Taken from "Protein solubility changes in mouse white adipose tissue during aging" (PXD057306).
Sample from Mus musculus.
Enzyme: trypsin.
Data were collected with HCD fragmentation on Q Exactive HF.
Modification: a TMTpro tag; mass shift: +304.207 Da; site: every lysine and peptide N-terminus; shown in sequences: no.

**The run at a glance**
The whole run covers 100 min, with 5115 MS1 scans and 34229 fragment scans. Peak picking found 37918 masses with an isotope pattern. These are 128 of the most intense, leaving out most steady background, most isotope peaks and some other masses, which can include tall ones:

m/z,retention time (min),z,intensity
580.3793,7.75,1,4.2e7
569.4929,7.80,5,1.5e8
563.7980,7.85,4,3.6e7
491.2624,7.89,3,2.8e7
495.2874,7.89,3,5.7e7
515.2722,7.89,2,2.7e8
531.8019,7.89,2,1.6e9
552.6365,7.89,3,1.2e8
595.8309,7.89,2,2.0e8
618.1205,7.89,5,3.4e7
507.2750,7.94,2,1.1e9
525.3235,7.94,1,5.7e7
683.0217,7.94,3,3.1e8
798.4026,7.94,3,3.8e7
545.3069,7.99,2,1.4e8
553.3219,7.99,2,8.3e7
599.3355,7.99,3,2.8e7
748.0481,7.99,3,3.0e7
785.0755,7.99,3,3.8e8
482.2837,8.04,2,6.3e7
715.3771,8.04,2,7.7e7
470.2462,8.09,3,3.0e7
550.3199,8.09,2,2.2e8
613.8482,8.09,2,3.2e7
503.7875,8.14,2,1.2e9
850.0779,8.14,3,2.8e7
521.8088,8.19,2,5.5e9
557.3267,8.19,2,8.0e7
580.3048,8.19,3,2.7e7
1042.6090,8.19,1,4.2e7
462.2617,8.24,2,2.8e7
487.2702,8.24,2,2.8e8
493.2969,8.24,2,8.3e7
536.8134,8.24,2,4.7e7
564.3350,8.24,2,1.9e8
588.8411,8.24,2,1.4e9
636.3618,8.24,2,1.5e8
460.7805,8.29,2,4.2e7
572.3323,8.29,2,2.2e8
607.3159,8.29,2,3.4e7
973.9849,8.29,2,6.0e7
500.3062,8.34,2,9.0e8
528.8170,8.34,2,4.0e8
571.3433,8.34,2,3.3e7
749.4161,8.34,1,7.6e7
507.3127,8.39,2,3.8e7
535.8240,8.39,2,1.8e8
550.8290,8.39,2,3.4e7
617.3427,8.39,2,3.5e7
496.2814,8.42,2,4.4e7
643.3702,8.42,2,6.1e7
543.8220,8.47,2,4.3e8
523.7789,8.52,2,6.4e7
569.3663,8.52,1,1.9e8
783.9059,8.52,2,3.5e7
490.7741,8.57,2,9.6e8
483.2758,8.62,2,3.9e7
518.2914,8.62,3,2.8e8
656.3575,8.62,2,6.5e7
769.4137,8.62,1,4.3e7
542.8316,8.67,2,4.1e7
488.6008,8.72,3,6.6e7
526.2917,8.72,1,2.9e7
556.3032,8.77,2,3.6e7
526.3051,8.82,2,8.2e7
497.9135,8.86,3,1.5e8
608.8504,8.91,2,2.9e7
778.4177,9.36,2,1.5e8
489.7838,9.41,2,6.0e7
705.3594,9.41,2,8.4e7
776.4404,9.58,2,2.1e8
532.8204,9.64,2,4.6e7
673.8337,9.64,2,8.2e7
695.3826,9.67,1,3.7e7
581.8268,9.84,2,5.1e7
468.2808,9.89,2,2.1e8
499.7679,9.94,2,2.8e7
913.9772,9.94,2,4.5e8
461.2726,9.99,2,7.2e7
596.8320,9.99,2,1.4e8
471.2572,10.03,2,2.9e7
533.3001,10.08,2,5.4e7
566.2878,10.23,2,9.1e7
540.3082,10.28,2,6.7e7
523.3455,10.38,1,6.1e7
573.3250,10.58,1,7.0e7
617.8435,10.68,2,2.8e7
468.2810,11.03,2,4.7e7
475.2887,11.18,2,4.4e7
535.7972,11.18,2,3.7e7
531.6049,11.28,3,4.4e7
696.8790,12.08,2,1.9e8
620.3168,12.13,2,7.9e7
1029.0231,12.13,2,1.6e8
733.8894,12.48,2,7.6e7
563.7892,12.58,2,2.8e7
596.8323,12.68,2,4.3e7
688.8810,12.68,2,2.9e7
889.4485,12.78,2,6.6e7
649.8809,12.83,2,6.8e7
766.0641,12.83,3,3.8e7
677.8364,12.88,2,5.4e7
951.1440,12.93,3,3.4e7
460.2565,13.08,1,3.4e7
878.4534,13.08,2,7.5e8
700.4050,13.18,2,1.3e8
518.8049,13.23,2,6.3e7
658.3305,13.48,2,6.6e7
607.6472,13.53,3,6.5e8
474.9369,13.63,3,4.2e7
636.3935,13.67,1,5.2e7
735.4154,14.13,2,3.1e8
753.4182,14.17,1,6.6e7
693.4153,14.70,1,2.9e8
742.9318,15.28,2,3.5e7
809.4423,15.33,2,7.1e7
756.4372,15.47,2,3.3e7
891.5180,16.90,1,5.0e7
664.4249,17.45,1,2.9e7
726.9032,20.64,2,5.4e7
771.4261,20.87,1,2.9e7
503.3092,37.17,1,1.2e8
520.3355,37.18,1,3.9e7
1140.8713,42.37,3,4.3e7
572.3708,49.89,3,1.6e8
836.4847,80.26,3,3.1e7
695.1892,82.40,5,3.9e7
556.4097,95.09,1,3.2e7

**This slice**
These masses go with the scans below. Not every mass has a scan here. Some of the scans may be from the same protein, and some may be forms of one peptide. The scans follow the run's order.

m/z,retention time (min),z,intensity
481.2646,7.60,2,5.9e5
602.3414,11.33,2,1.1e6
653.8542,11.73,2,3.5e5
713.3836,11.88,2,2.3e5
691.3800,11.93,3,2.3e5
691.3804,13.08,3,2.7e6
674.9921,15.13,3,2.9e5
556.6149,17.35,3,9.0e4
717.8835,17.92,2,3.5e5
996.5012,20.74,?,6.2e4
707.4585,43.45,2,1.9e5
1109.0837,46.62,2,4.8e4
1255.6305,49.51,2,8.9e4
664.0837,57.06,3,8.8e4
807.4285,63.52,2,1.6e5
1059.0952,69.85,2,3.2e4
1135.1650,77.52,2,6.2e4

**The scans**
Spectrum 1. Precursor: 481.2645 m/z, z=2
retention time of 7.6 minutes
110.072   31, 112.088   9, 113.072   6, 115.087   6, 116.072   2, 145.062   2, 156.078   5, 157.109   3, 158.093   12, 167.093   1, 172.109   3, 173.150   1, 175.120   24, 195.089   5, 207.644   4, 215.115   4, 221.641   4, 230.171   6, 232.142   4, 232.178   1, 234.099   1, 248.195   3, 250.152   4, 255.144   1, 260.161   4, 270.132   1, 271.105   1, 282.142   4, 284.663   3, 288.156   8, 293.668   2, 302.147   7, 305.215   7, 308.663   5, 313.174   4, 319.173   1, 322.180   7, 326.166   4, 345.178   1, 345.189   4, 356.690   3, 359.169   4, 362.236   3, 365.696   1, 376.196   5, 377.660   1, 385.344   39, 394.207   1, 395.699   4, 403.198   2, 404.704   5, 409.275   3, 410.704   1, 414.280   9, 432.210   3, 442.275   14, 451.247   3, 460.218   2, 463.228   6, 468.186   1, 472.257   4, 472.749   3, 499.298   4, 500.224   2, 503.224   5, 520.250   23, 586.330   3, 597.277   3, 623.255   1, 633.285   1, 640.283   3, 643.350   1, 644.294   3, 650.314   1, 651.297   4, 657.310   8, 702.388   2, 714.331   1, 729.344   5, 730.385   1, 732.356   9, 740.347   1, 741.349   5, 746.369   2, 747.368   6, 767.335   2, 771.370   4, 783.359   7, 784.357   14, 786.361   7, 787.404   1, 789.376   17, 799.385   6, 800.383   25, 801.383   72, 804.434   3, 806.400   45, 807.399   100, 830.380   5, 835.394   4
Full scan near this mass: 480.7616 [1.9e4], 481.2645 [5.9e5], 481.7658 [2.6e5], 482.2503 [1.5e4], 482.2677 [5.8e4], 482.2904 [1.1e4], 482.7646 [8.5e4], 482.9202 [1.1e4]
Fragment ions:
175.120,y1+
232.142,y2+
319.173,y3+
376.196,y4+
463.228,y5+
520.250,y6+
442.275,b1+
499.298,b2+
586.330,b3+
643.350,b4+
322.180,b4++
730.385,b5+
365.696,b5++
787.404,b6+
394.207,b6++
157.109,y1-H2O+
158.093,y1-NH3+
215.115,y2-NH3+
302.147,y3-NH3+
359.169,y4-NH3+
503.224,y6-NH3+
313.174,b4-H2O++
356.690,b5-H2O++
414.280,a1+
702.388,a5+
472.257,precursor-H2O++
472.749,precursor-NH3++
110.072,imm. H
112.088,imm. R-NH3
305.215,intact tag
Proposed sequence: HGSGSGR
Probability: 0.99
Also possible: nothing close
From: Hornerin (HRNR, Q86YZ3, Homo sapiens), a common contaminant

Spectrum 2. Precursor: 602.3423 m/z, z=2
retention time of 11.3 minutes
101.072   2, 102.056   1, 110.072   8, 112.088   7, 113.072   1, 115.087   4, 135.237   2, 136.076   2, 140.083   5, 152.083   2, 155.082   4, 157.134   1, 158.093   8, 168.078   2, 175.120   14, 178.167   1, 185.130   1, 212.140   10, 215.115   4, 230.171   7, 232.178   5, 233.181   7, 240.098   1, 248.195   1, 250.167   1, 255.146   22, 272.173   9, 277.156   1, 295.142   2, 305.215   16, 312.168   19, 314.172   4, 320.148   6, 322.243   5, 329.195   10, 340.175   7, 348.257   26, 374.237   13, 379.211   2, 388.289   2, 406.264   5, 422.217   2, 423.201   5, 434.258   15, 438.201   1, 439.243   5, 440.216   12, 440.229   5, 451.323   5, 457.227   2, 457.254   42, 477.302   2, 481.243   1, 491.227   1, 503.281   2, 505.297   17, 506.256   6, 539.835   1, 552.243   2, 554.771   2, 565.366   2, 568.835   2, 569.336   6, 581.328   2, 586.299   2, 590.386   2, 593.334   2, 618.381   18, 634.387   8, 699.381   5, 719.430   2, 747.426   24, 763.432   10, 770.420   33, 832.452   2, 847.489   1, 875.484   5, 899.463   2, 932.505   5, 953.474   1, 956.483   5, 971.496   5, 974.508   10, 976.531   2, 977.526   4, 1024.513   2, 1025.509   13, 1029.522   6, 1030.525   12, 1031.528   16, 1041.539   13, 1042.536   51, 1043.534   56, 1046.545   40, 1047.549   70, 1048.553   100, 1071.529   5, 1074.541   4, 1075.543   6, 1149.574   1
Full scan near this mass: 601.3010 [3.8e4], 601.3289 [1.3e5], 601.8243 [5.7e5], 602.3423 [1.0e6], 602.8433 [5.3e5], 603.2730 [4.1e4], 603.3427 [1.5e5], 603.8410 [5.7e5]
Fragment ions:
175.120,y1+
272.173,y2+
329.195,y3+
457.254,y4+
586.299,y5+
699.381,y6+
770.420,y7+
434.258,b1+
505.297,b2+
618.381,b3+
747.426,b4+
875.484,b5+
932.505,b6+
158.093,y1-NH3+
255.146,y2-NH3+
312.168,y3-NH3+
439.243,y4-H2O+
440.229,y4-NH3+
406.264,a1+
477.302,a2+
590.386,a3+
719.430,a4+
847.489,a5+
593.334,precursor-H2O++
314.172,int. ALE
101.072,imm. Q
102.056,imm. E
112.088,imm. R-NH3
305.215,intact tag
Proposed sequence: EALEQGPR
Probability: 0.99
Also possible: nothing close
From: GH3 domain-containing protein (Ghdc, Q99J23)

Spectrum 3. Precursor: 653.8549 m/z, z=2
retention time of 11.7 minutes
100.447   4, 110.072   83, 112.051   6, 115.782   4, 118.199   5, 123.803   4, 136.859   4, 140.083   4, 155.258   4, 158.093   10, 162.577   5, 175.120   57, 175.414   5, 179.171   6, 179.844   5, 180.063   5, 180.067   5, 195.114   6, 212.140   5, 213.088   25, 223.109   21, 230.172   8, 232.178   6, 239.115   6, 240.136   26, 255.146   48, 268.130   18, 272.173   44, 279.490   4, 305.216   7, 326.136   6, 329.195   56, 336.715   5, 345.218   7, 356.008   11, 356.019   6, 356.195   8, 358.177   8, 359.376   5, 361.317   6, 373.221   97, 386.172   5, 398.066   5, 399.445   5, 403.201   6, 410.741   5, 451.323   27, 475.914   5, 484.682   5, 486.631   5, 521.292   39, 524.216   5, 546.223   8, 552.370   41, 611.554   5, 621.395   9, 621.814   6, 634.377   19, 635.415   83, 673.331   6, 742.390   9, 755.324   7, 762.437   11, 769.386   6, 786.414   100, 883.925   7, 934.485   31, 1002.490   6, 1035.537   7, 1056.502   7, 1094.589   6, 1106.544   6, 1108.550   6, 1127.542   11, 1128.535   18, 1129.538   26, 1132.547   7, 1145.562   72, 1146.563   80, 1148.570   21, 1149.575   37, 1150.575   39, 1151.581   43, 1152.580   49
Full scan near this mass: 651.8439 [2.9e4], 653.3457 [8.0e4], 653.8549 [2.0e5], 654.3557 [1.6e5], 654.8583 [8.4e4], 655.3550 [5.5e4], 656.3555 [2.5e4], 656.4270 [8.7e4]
Fragment ions:
175.120,y1+
272.173,y2+
373.221,y3+
673.331,y6+
786.414,y7+
521.292,b2+
634.377,b3+
762.437,b4+
934.485,b6+
1035.537,b7+
158.093,y1-NH3+
255.146,y2-NH3+
356.195,y3-NH3+
769.386,y7-NH3+
305.216,intact tag
Proposed sequence: TDLQGDTPR
Probability: 0.99
Also possible: nothing close
From: Diacylglycerol kinase zeta (Dgkz, Q80UP3)

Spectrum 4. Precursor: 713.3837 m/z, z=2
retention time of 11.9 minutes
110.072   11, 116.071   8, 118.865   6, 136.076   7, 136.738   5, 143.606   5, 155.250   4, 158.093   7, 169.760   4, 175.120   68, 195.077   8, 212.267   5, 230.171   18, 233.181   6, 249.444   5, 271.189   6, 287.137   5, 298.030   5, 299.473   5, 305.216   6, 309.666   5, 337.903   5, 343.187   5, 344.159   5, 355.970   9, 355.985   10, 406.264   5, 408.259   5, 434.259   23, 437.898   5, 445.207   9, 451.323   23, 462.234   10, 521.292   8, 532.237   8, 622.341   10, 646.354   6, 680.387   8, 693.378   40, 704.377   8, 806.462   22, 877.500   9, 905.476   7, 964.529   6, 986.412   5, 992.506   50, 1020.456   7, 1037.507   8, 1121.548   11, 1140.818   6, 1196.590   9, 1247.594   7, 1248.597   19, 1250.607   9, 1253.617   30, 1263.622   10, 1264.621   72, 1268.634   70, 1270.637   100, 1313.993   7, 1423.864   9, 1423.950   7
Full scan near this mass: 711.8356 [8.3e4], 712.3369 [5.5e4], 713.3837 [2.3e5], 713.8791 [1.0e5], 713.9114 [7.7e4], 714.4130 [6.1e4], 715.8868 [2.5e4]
Fragment ions:
175.120,y1+
462.234,y4+
905.476,y9+
992.506,y10+
434.259,b1+
521.292,b2+
622.341,b3+
693.378,b4+
806.462,b5+
877.500,b6+
964.529,b7+
158.093,y1-NH3+
287.137,y2-NH3+
344.159,y3-NH3+
445.207,y4-NH3+
532.237,y5-NH3+
406.264,a1+
704.377,precursor-H2O++
305.216,intact tag
Proposed sequence: ESTALASTGER
Probability: 0.99
Also possible: nothing close
From: PHD finger protein 3 (Phf3, B2RQG2)

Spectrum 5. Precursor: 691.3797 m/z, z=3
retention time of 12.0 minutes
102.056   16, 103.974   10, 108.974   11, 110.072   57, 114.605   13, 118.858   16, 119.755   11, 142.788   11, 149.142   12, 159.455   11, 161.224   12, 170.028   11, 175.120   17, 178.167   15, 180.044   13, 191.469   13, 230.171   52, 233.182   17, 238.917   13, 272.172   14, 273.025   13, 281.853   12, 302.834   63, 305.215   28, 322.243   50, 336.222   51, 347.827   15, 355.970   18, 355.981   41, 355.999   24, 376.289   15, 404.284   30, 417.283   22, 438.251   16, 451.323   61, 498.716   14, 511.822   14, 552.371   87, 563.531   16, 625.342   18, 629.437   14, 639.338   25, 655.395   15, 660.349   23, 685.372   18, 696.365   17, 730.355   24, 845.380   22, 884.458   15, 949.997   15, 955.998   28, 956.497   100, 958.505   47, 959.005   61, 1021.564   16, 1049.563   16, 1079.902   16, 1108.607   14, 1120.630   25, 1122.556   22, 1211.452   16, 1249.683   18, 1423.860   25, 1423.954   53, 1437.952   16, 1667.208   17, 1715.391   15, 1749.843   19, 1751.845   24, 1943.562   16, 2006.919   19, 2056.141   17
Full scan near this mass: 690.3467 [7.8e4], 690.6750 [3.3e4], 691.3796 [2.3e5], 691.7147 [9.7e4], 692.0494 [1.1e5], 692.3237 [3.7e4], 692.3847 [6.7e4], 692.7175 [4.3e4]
Fragment ions:
451.323,y1+
552.371,y2+
404.284,b1+
438.251,b5++
1049.563,b7+
639.338,b9++
696.365,b10++
376.289,a1+
1021.564,a7+
685.372,precursor-H2O+++
102.056,imm. E
305.215,intact tag
Proposed sequence: VREGESSVENETK
Probability: 0.99
Also possible: nothing close
From: Caveolae-associated protein 2 (Cavin2, Q63918)

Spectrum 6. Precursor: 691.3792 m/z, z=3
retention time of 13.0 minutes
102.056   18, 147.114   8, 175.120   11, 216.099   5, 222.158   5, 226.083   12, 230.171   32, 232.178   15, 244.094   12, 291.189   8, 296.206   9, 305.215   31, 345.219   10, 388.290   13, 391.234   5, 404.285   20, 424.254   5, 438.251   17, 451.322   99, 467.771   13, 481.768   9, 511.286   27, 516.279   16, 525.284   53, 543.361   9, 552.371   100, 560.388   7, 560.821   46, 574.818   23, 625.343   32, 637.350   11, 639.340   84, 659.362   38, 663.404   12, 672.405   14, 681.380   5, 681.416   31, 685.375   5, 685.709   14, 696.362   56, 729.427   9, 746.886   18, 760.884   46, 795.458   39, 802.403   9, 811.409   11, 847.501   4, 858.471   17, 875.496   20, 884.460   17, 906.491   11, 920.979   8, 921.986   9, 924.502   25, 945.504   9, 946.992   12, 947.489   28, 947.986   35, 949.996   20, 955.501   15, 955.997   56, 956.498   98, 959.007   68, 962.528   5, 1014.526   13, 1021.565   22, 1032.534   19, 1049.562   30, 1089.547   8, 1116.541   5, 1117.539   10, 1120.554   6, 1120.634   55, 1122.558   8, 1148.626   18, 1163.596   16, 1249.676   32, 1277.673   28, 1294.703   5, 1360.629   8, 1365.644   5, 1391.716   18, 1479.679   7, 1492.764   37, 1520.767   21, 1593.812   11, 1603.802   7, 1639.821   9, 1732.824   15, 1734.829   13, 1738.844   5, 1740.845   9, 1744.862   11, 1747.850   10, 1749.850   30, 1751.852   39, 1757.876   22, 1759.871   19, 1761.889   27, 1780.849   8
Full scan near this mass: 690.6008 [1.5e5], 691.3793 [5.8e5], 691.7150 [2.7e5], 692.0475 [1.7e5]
The same precursor as scan 5. Shared peaks include that scan's b1+, b5++, b7+, b9++, b10++, y1+ and y2+.
Fragment ions:
451.322,y1+
552.371,y2+
681.416,y3+
795.458,y4+
924.502,y5+
404.285,b1+
560.388,b2+
345.219,b3++
875.496,b5+
438.251,b5++
962.528,b6+
481.768,b6++
1049.562,b7+
525.284,b7++
1148.626,b8+
574.818,b8++
1277.673,b9+
639.340,b9++
1391.716,b10+
696.362,b10++
1520.767,b11+
760.884,b11++
811.409,b12++
663.404,y3-H2O+
906.491,y5-H2O+
543.361,b2-NH3+
672.405,b3-NH3+
729.427,b4-NH3+
858.471,b5-NH3+
945.504,b6-NH3+
1032.534,b7-NH3+
516.279,b7-H2O++
1603.802,b12-H2O+
802.403,b12-H2O++
847.501,a5+
1021.565,a7+
1120.634,a8+
1249.676,a9+
1492.764,a11+
685.375,precursor-H2O+++
685.709,precursor-NH3+++
216.099,int. EN-CO
226.083,int. EN-H2O
244.094,int. EN
102.056,imm. E
305.215,intact tag
Proposed sequence: VREGESSVENETK
Probability: 0.99
Also possible: nothing close
From: Caveolae-associated protein 2 (Cavin2, Q63918)

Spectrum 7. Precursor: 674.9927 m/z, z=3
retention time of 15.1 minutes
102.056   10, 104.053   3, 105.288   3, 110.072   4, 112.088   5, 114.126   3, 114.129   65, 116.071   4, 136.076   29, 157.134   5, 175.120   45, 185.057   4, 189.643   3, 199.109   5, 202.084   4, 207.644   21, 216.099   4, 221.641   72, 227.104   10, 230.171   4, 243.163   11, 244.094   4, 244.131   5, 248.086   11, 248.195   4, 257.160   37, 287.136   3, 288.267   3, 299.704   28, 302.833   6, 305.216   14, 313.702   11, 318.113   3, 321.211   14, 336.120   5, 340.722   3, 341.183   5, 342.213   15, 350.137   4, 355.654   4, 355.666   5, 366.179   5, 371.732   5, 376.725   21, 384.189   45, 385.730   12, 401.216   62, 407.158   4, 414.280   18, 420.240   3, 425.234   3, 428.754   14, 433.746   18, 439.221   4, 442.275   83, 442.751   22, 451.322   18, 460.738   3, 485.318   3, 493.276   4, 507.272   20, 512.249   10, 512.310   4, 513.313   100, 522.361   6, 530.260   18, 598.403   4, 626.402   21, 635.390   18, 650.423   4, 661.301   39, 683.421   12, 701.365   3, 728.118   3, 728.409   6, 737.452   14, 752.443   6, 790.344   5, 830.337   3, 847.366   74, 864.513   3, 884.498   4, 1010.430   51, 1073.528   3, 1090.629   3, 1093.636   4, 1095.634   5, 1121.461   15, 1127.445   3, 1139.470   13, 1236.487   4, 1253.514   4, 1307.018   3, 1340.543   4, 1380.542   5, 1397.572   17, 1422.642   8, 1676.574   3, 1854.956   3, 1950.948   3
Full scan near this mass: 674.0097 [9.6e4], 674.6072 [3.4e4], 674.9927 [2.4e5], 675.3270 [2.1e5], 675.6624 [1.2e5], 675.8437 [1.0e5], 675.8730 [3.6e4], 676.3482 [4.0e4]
Fragment ions:
175.120,y1+
401.216,y3+
530.260,y4+
661.301,y5+
790.344,y6+
847.366,y7+
1010.430,y8+
1139.470,y9+
1253.514,y10+
1340.543,y11+
1397.572,y12+
442.275,b1+
221.641,b1++
513.313,b2+
257.160,b2++
626.402,b3+
313.702,b3++
683.421,b4+
342.213,b4++
385.730,b5++
884.498,b6+
442.751,b6++
507.272,b7++
287.136,y2-NH3+
384.189,y3-NH3+
512.249,y4-H2O+
830.337,y7-NH3+
1121.461,y9-H2O+
1236.487,y10-NH3+
1380.542,y12-NH3+
752.443,b5-H2O+
376.725,b5-H2O++
433.746,b6-H2O++
414.280,a1+
485.318,a2+
598.403,a3+
199.109,int. EP-CO
202.084,int. SN
216.099,int. NE-CO
227.104,int. EP
244.094,int. NE
318.113,int. GEM
350.137,int. EYG
407.158,int. NEY
102.056,imm. E
104.053,imm. M
110.072,imm. H
112.088,imm. R-NH3
136.076,imm. Y
305.216,intact tag
Proposed sequence: HAIGSNEYGEMEPER
Probability: 0.99
Also possible: nothing close
From: [Pyruvate dehydrogenase [acetyl-transferring]]-phosphatase 2, mitochondrial (Pdp2, Q504M2)

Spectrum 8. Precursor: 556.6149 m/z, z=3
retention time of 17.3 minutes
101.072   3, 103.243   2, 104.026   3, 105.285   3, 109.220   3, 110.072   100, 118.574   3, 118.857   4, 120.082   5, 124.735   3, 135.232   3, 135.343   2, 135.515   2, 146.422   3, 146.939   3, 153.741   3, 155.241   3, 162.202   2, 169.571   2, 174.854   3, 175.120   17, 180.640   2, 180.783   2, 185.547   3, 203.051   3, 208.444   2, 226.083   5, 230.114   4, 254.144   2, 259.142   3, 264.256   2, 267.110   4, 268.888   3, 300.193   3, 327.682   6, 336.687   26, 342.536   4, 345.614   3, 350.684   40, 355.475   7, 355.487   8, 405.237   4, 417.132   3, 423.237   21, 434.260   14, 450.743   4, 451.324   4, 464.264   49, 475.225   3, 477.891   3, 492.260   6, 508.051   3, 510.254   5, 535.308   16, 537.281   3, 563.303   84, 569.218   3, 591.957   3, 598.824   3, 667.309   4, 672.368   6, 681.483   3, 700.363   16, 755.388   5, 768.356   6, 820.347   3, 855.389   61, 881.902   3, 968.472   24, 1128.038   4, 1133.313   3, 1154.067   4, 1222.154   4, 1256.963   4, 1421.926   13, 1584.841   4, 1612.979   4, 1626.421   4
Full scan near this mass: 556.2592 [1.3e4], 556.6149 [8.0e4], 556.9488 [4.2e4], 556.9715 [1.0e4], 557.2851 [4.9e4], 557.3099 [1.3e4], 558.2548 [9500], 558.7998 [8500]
Fragment ions:
175.120,y1+
423.237,y3+
667.309,y5+
768.356,y6+
855.389,y7+
968.472,y8+
434.260,b1+
563.303,b2+
700.363,b3+
350.684,b3++
450.743,b5++
259.142,y2-NH3+
492.260,b6-H2O++
535.308,a2+
672.368,a3+
267.110,int. EH
110.072,imm. H
120.082,imm. F
Proposed sequence: EEHLSTEDFTR
Probability: 0.99
Also possible: nothing close
From: Villin-1 (Vil1, Q62468)

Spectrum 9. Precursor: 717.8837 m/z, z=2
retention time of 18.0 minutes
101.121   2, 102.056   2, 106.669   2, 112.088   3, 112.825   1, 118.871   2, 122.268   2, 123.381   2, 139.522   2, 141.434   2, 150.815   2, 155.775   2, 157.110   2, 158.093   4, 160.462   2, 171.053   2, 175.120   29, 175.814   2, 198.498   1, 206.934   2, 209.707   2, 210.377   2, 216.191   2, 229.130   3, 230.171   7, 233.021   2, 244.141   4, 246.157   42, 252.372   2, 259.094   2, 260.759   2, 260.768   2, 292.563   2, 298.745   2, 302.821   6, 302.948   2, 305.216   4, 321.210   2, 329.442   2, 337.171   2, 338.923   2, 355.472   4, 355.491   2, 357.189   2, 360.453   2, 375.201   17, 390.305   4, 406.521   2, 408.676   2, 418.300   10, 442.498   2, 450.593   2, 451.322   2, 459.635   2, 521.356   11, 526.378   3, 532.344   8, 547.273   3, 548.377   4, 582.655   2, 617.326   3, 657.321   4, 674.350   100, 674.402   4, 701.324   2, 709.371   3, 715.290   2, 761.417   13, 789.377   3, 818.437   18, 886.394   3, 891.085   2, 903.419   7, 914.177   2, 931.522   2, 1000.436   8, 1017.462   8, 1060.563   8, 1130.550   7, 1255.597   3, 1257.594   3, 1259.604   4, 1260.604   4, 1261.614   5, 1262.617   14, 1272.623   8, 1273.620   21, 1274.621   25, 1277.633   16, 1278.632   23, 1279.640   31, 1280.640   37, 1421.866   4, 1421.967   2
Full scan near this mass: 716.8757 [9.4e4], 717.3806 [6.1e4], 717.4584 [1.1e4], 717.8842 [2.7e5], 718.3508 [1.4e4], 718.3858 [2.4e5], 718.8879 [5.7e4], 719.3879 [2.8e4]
Fragment ions:
175.120,y1+
246.157,y2+
375.201,y3+
617.326,y5+
674.350,y6+
789.377,y7+
903.419,y8+
1017.462,y9+
418.300,b1+
532.344,b2+
761.417,b4+
818.437,b5+
931.522,b6+
1060.563,b7+
157.110,y1-H2O+
158.093,y1-NH3+
229.130,y2-NH3+
357.189,y3-H2O+
657.321,y6-NH3+
886.394,y8-NH3+
1000.436,y9-NH3+
390.305,a1+
709.371,precursor-NH3++
259.094,int. EE
102.056,imm. E
112.088,imm. R-NH3
305.216,intact tag
Proposed sequence: LNNDGLEEAR
Probability: 0.99
Also possible: nothing close
From: Bisphosphoglycerate mutase (Bpgm, P15327)

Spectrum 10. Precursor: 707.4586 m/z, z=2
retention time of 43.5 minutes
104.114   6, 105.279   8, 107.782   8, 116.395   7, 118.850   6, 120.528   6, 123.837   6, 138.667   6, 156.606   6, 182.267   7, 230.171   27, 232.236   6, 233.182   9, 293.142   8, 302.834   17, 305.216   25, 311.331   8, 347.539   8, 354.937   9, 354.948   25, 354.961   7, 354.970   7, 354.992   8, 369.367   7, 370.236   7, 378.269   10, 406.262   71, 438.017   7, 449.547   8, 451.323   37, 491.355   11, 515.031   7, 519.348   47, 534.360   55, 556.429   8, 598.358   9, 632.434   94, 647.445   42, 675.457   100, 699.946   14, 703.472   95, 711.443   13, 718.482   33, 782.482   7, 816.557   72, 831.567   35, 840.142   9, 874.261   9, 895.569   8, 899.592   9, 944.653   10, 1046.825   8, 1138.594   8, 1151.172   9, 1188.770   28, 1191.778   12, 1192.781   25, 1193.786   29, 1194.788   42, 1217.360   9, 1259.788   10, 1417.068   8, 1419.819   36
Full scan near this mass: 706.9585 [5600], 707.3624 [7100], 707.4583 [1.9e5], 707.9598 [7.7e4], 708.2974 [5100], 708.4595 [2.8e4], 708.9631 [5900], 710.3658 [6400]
Fragment ions:
451.323,y1+
598.358,y2+
711.443,y3+
782.482,y4+
895.569,y5+
406.262,b1+
519.348,b2+
632.434,b3+
703.472,b4+
816.557,b5+
534.360,y2-CH4SO+
647.445,y3-CH4SO+
718.482,y4-CH4SO+
831.567,y5-CH4SO+
944.653,y6-CH4SO+
899.592,b6-CH4SO+
378.269,a1+
491.355,a2+
675.457,precursor-CH4SO++
305.216,intact tag
Proposed sequence: TILALM[+15.9949]K
Probability: 0.99
Also possible: nothing close
From: Annexin A11 (Anxa11, P97384)

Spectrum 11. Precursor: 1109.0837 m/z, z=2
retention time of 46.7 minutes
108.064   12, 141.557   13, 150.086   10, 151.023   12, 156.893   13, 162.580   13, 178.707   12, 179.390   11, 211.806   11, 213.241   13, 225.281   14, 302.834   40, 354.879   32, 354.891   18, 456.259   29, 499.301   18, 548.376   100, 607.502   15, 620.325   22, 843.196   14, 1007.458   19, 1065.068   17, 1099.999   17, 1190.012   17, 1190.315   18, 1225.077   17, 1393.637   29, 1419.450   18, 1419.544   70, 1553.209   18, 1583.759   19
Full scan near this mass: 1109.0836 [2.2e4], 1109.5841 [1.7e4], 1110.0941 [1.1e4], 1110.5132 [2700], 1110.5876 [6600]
Fragment ions:
548.376,y2+
620.325,b3+
1007.458,b6+
1393.637,b10+
Proposed sequence: DAEEEESELGYIPK
Probability: 0.90
Also possible: nothing close
From: YLP motif-containing protein 1 (Ylpm1, Q9R0I7)

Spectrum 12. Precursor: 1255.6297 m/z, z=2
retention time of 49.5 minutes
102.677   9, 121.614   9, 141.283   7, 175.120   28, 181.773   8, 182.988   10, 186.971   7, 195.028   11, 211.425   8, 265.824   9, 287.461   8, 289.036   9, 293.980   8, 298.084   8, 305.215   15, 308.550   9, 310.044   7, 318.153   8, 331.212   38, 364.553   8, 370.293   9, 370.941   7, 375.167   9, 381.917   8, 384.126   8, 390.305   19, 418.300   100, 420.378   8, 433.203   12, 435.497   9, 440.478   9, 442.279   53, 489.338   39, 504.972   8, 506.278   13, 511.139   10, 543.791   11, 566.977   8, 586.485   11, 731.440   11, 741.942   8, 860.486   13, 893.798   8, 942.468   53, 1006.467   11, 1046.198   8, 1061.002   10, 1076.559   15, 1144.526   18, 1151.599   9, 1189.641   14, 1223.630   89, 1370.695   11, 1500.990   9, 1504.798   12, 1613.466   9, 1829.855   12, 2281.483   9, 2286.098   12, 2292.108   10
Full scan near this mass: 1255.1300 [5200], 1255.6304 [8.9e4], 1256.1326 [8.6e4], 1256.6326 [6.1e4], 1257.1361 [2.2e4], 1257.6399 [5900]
Fragment ions:
175.120,y1+
506.278,y4+
1006.467,y9+
418.300,b1+
489.338,b2+
731.440,b4+
860.486,b5+
1076.559,b7+
1189.641,b8+
1504.798,b11+
442.279,y4-CH4SO+
942.468,y9-CH4SO+
1144.526,y11-CH4SO+
1370.695,y13-CH4SO+
1829.855,y17-CH4SO+
390.305,a1+
1223.630,precursor-CH4SO++
305.215,intact tag
Proposed sequence: IAQNESELISDEAQGDM[+15.9949]ALR
Probability: 0.90
Also possible: nothing close
From: Unconventional myosin-VI (Myo6, Q64331)

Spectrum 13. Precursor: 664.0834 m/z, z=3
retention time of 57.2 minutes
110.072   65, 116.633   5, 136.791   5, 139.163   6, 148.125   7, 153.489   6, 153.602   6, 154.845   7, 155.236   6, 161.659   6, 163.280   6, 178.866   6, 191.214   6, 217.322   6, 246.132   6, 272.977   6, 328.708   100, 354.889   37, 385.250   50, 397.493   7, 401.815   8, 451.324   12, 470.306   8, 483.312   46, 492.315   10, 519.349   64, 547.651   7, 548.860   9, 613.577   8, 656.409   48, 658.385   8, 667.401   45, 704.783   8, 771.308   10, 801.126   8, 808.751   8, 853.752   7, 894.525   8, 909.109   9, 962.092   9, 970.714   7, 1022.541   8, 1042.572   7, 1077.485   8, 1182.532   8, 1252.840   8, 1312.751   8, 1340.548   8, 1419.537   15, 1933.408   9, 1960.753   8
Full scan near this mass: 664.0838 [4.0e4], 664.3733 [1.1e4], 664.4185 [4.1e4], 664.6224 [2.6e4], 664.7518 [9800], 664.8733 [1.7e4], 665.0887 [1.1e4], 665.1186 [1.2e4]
Fragment ions:
451.324,y1+
667.401,y3+
894.525,y5+
519.349,b2+
656.409,b3+
328.708,b3++
385.250,b4++
492.315,b6++
548.860,b7++
483.312,b6-H2O++
110.072,imm. H
Proposed sequence: TLHLLTLNLSEK
Probability: 0.99
Also possible: nothing close
From: Fasciculation and elongation protein zeta-2 (Fez2, Q6TYB5)

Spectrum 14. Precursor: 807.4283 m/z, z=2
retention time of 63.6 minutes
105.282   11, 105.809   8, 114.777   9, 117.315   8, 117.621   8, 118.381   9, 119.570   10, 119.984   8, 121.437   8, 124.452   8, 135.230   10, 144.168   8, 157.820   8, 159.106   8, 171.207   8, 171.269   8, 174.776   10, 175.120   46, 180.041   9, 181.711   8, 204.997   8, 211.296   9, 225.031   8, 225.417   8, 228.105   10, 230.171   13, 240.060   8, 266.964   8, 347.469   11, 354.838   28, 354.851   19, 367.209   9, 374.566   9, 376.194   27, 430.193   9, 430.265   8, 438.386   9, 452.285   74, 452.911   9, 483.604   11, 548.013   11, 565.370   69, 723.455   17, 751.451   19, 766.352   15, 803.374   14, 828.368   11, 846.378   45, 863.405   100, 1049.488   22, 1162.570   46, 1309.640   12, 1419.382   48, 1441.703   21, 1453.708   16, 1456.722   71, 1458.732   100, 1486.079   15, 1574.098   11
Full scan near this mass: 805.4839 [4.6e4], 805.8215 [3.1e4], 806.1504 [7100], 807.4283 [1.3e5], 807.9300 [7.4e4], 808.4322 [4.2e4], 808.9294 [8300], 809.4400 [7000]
Fragment ions:
175.120,y1+
376.194,y3+
766.352,y7+
863.405,y8+
1049.488,y9+
1162.570,y10+
452.285,b1+
565.370,b2+
751.451,b3+
846.378,y8-NH3+
723.455,a3+
Proposed sequence: FLWPGFGENSR
Probability: 0.99
Also possible: nothing close
From: Phosphoenolpyruvate carboxykinase, cytosolic [GTP] (Pck1, Q9Z2V4)

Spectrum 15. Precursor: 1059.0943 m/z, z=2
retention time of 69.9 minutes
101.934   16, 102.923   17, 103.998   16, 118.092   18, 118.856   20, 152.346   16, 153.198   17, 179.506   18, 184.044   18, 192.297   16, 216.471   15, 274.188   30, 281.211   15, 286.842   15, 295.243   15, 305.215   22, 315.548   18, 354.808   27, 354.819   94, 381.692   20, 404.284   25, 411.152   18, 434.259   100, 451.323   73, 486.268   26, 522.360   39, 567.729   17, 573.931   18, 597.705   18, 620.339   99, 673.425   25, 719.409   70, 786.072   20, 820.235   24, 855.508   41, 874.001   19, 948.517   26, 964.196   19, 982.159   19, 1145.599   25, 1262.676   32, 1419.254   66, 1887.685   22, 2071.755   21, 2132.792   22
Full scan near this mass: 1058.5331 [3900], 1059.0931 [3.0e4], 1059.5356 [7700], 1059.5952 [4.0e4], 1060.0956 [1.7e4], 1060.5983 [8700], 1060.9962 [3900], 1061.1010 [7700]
Fragment ions:
451.323,y1+
522.360,y2+
855.508,y4+
434.259,b1+
620.339,b2+
719.409,b3+
948.517,b5+
1262.676,b9+
1145.599,b8-H2O+
305.215,intact tag
Proposed sequence: EWVTQASGVWFAK
Probability: 0.99
Also possible: nothing close
From: Carboxypeptidase A1 (Cpa1, Q7TPZ8)

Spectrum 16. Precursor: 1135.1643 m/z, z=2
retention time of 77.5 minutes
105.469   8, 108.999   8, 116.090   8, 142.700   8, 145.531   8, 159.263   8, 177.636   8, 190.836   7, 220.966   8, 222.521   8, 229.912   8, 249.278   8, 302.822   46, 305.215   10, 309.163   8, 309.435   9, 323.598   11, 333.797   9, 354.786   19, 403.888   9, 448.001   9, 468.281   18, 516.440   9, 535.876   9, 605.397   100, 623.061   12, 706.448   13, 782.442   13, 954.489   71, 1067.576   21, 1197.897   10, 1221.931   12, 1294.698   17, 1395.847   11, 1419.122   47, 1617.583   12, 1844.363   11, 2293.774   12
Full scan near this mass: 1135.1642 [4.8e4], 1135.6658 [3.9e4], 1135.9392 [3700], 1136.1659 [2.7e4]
Fragment ions:
605.397,y3+
706.448,y4+
468.281,b1+
782.442,b4+
954.489,b6+
1067.576,b7+
1294.698,b9+
305.215,intact tag
Proposed sequence: YNSLGDLVQVLGTPGK
Probability: 0.90
Also possible: nothing close
From: NHL repeat-containing protein 3 (Nhlrc3, Q8CCH2)

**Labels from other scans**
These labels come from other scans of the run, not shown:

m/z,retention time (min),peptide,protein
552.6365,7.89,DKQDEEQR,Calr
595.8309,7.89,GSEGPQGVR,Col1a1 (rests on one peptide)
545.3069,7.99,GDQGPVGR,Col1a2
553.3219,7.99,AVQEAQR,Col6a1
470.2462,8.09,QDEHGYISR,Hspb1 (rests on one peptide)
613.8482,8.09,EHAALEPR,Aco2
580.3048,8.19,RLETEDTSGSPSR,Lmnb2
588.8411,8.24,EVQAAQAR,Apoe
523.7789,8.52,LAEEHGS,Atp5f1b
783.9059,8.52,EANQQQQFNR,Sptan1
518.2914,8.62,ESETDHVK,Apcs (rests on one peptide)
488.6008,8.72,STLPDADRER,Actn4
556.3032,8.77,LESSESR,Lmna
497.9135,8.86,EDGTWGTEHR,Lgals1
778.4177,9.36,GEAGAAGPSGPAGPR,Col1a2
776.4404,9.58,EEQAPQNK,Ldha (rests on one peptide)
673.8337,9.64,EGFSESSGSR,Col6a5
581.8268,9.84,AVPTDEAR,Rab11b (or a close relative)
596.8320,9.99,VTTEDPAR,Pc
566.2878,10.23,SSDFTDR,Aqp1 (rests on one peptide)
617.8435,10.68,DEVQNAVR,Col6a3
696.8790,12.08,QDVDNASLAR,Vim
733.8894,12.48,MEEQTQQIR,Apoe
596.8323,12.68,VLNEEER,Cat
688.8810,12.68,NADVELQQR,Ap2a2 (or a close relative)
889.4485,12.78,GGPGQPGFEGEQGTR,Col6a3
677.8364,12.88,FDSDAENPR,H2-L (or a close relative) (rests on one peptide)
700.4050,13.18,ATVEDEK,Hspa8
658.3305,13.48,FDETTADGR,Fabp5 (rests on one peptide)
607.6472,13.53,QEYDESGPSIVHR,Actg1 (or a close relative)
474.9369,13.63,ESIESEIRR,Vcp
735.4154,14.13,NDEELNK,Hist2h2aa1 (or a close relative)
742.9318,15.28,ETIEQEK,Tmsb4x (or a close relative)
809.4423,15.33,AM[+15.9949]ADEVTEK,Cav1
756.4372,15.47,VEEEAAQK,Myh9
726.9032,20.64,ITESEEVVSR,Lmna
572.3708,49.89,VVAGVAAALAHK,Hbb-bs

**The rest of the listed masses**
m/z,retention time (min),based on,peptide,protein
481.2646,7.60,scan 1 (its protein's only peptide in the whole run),HGSGSGR,"HRNR of Homo sapiens, a contaminant (rests on one peptide)"
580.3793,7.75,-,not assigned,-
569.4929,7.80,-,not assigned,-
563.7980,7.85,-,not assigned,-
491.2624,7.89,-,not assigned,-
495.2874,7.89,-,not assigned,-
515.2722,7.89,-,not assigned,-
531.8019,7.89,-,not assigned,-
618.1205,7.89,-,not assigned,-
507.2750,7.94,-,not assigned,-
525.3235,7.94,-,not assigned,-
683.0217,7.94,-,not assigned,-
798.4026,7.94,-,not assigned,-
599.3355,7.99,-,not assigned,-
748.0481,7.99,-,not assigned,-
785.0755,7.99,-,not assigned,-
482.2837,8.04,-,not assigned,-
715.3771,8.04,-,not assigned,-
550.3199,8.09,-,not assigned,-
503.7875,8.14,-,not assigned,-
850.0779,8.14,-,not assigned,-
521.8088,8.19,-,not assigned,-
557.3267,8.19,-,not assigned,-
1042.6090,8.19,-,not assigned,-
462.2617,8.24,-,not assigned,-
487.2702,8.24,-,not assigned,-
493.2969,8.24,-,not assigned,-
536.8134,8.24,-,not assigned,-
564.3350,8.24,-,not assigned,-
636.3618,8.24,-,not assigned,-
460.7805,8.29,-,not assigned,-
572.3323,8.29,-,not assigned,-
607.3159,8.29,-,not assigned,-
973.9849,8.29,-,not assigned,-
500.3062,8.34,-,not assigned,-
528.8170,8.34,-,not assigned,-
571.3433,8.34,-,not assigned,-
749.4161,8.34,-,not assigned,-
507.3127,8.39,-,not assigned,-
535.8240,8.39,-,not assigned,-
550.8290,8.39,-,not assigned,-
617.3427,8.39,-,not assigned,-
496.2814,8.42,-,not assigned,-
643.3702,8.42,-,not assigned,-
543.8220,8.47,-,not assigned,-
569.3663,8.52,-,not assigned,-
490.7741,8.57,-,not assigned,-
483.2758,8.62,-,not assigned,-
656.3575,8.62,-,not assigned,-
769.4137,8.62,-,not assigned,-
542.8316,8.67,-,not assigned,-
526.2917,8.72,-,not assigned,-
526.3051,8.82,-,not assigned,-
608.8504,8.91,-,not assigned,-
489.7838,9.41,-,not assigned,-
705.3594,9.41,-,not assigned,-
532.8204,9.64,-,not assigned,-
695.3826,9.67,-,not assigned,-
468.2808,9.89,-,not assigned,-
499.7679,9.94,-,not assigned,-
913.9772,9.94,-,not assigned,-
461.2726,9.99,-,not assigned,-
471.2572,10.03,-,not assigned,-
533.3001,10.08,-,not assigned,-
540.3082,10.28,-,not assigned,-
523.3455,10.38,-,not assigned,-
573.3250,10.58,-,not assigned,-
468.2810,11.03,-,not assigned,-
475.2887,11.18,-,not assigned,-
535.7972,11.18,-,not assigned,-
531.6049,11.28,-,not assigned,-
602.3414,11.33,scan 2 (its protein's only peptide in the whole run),EALEQGPR,Ghdc (rests on one peptide)
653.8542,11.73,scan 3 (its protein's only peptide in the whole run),TDLQGDTPR,Dgkz (rests on one peptide)
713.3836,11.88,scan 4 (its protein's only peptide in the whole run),ESTALASTGER,Phf3 (rests on one peptide)
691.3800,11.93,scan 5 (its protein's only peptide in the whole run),VREGESSVENETK,Cavin2 (rests on one peptide)
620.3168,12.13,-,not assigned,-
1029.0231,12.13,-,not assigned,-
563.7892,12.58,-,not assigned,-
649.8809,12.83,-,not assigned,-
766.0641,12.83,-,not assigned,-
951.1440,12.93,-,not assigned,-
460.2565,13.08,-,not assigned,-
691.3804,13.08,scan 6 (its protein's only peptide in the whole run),VREGESSVENETK,Cavin2 (rests on one peptide)
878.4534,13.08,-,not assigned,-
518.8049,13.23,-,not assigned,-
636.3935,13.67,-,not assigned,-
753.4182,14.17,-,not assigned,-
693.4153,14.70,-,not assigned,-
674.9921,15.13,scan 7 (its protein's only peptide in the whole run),HAIGSNEYGEMEPER,Pdp2 (rests on one peptide)
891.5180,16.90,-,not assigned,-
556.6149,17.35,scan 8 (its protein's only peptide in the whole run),EEHLSTEDFTR,Vil1 (rests on one peptide)
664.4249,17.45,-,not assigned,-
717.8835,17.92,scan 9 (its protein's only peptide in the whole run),LNNDGLEEAR,Bpgm (rests on one peptide)
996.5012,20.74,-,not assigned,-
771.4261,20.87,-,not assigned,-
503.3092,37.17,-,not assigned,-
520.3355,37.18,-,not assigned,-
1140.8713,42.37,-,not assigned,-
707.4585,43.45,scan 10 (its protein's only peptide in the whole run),TILALM[+15.9949]K,Anxa11 (rests on one peptide)
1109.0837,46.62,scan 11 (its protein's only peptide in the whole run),DAEEEESELGYIPK,Ylpm1 (rests on one peptide)
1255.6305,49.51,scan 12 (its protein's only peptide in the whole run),IAQNESELISDEAQGDM[+15.9949]ALR,Myo6 (rests on one peptide)
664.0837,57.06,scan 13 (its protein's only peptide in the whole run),TLHLLTLNLSEK,Fez2 (rests on one peptide)
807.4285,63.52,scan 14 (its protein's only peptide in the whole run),FLWPGFGENSR,Pck1 (rests on one peptide)
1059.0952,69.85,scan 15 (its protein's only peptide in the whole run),EWVTQASGVWFAK,Cpa1 (rests on one peptide)
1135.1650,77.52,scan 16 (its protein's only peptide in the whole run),YNSLGDLVQVLGTPGK,Nhlrc3 (rests on one peptide)
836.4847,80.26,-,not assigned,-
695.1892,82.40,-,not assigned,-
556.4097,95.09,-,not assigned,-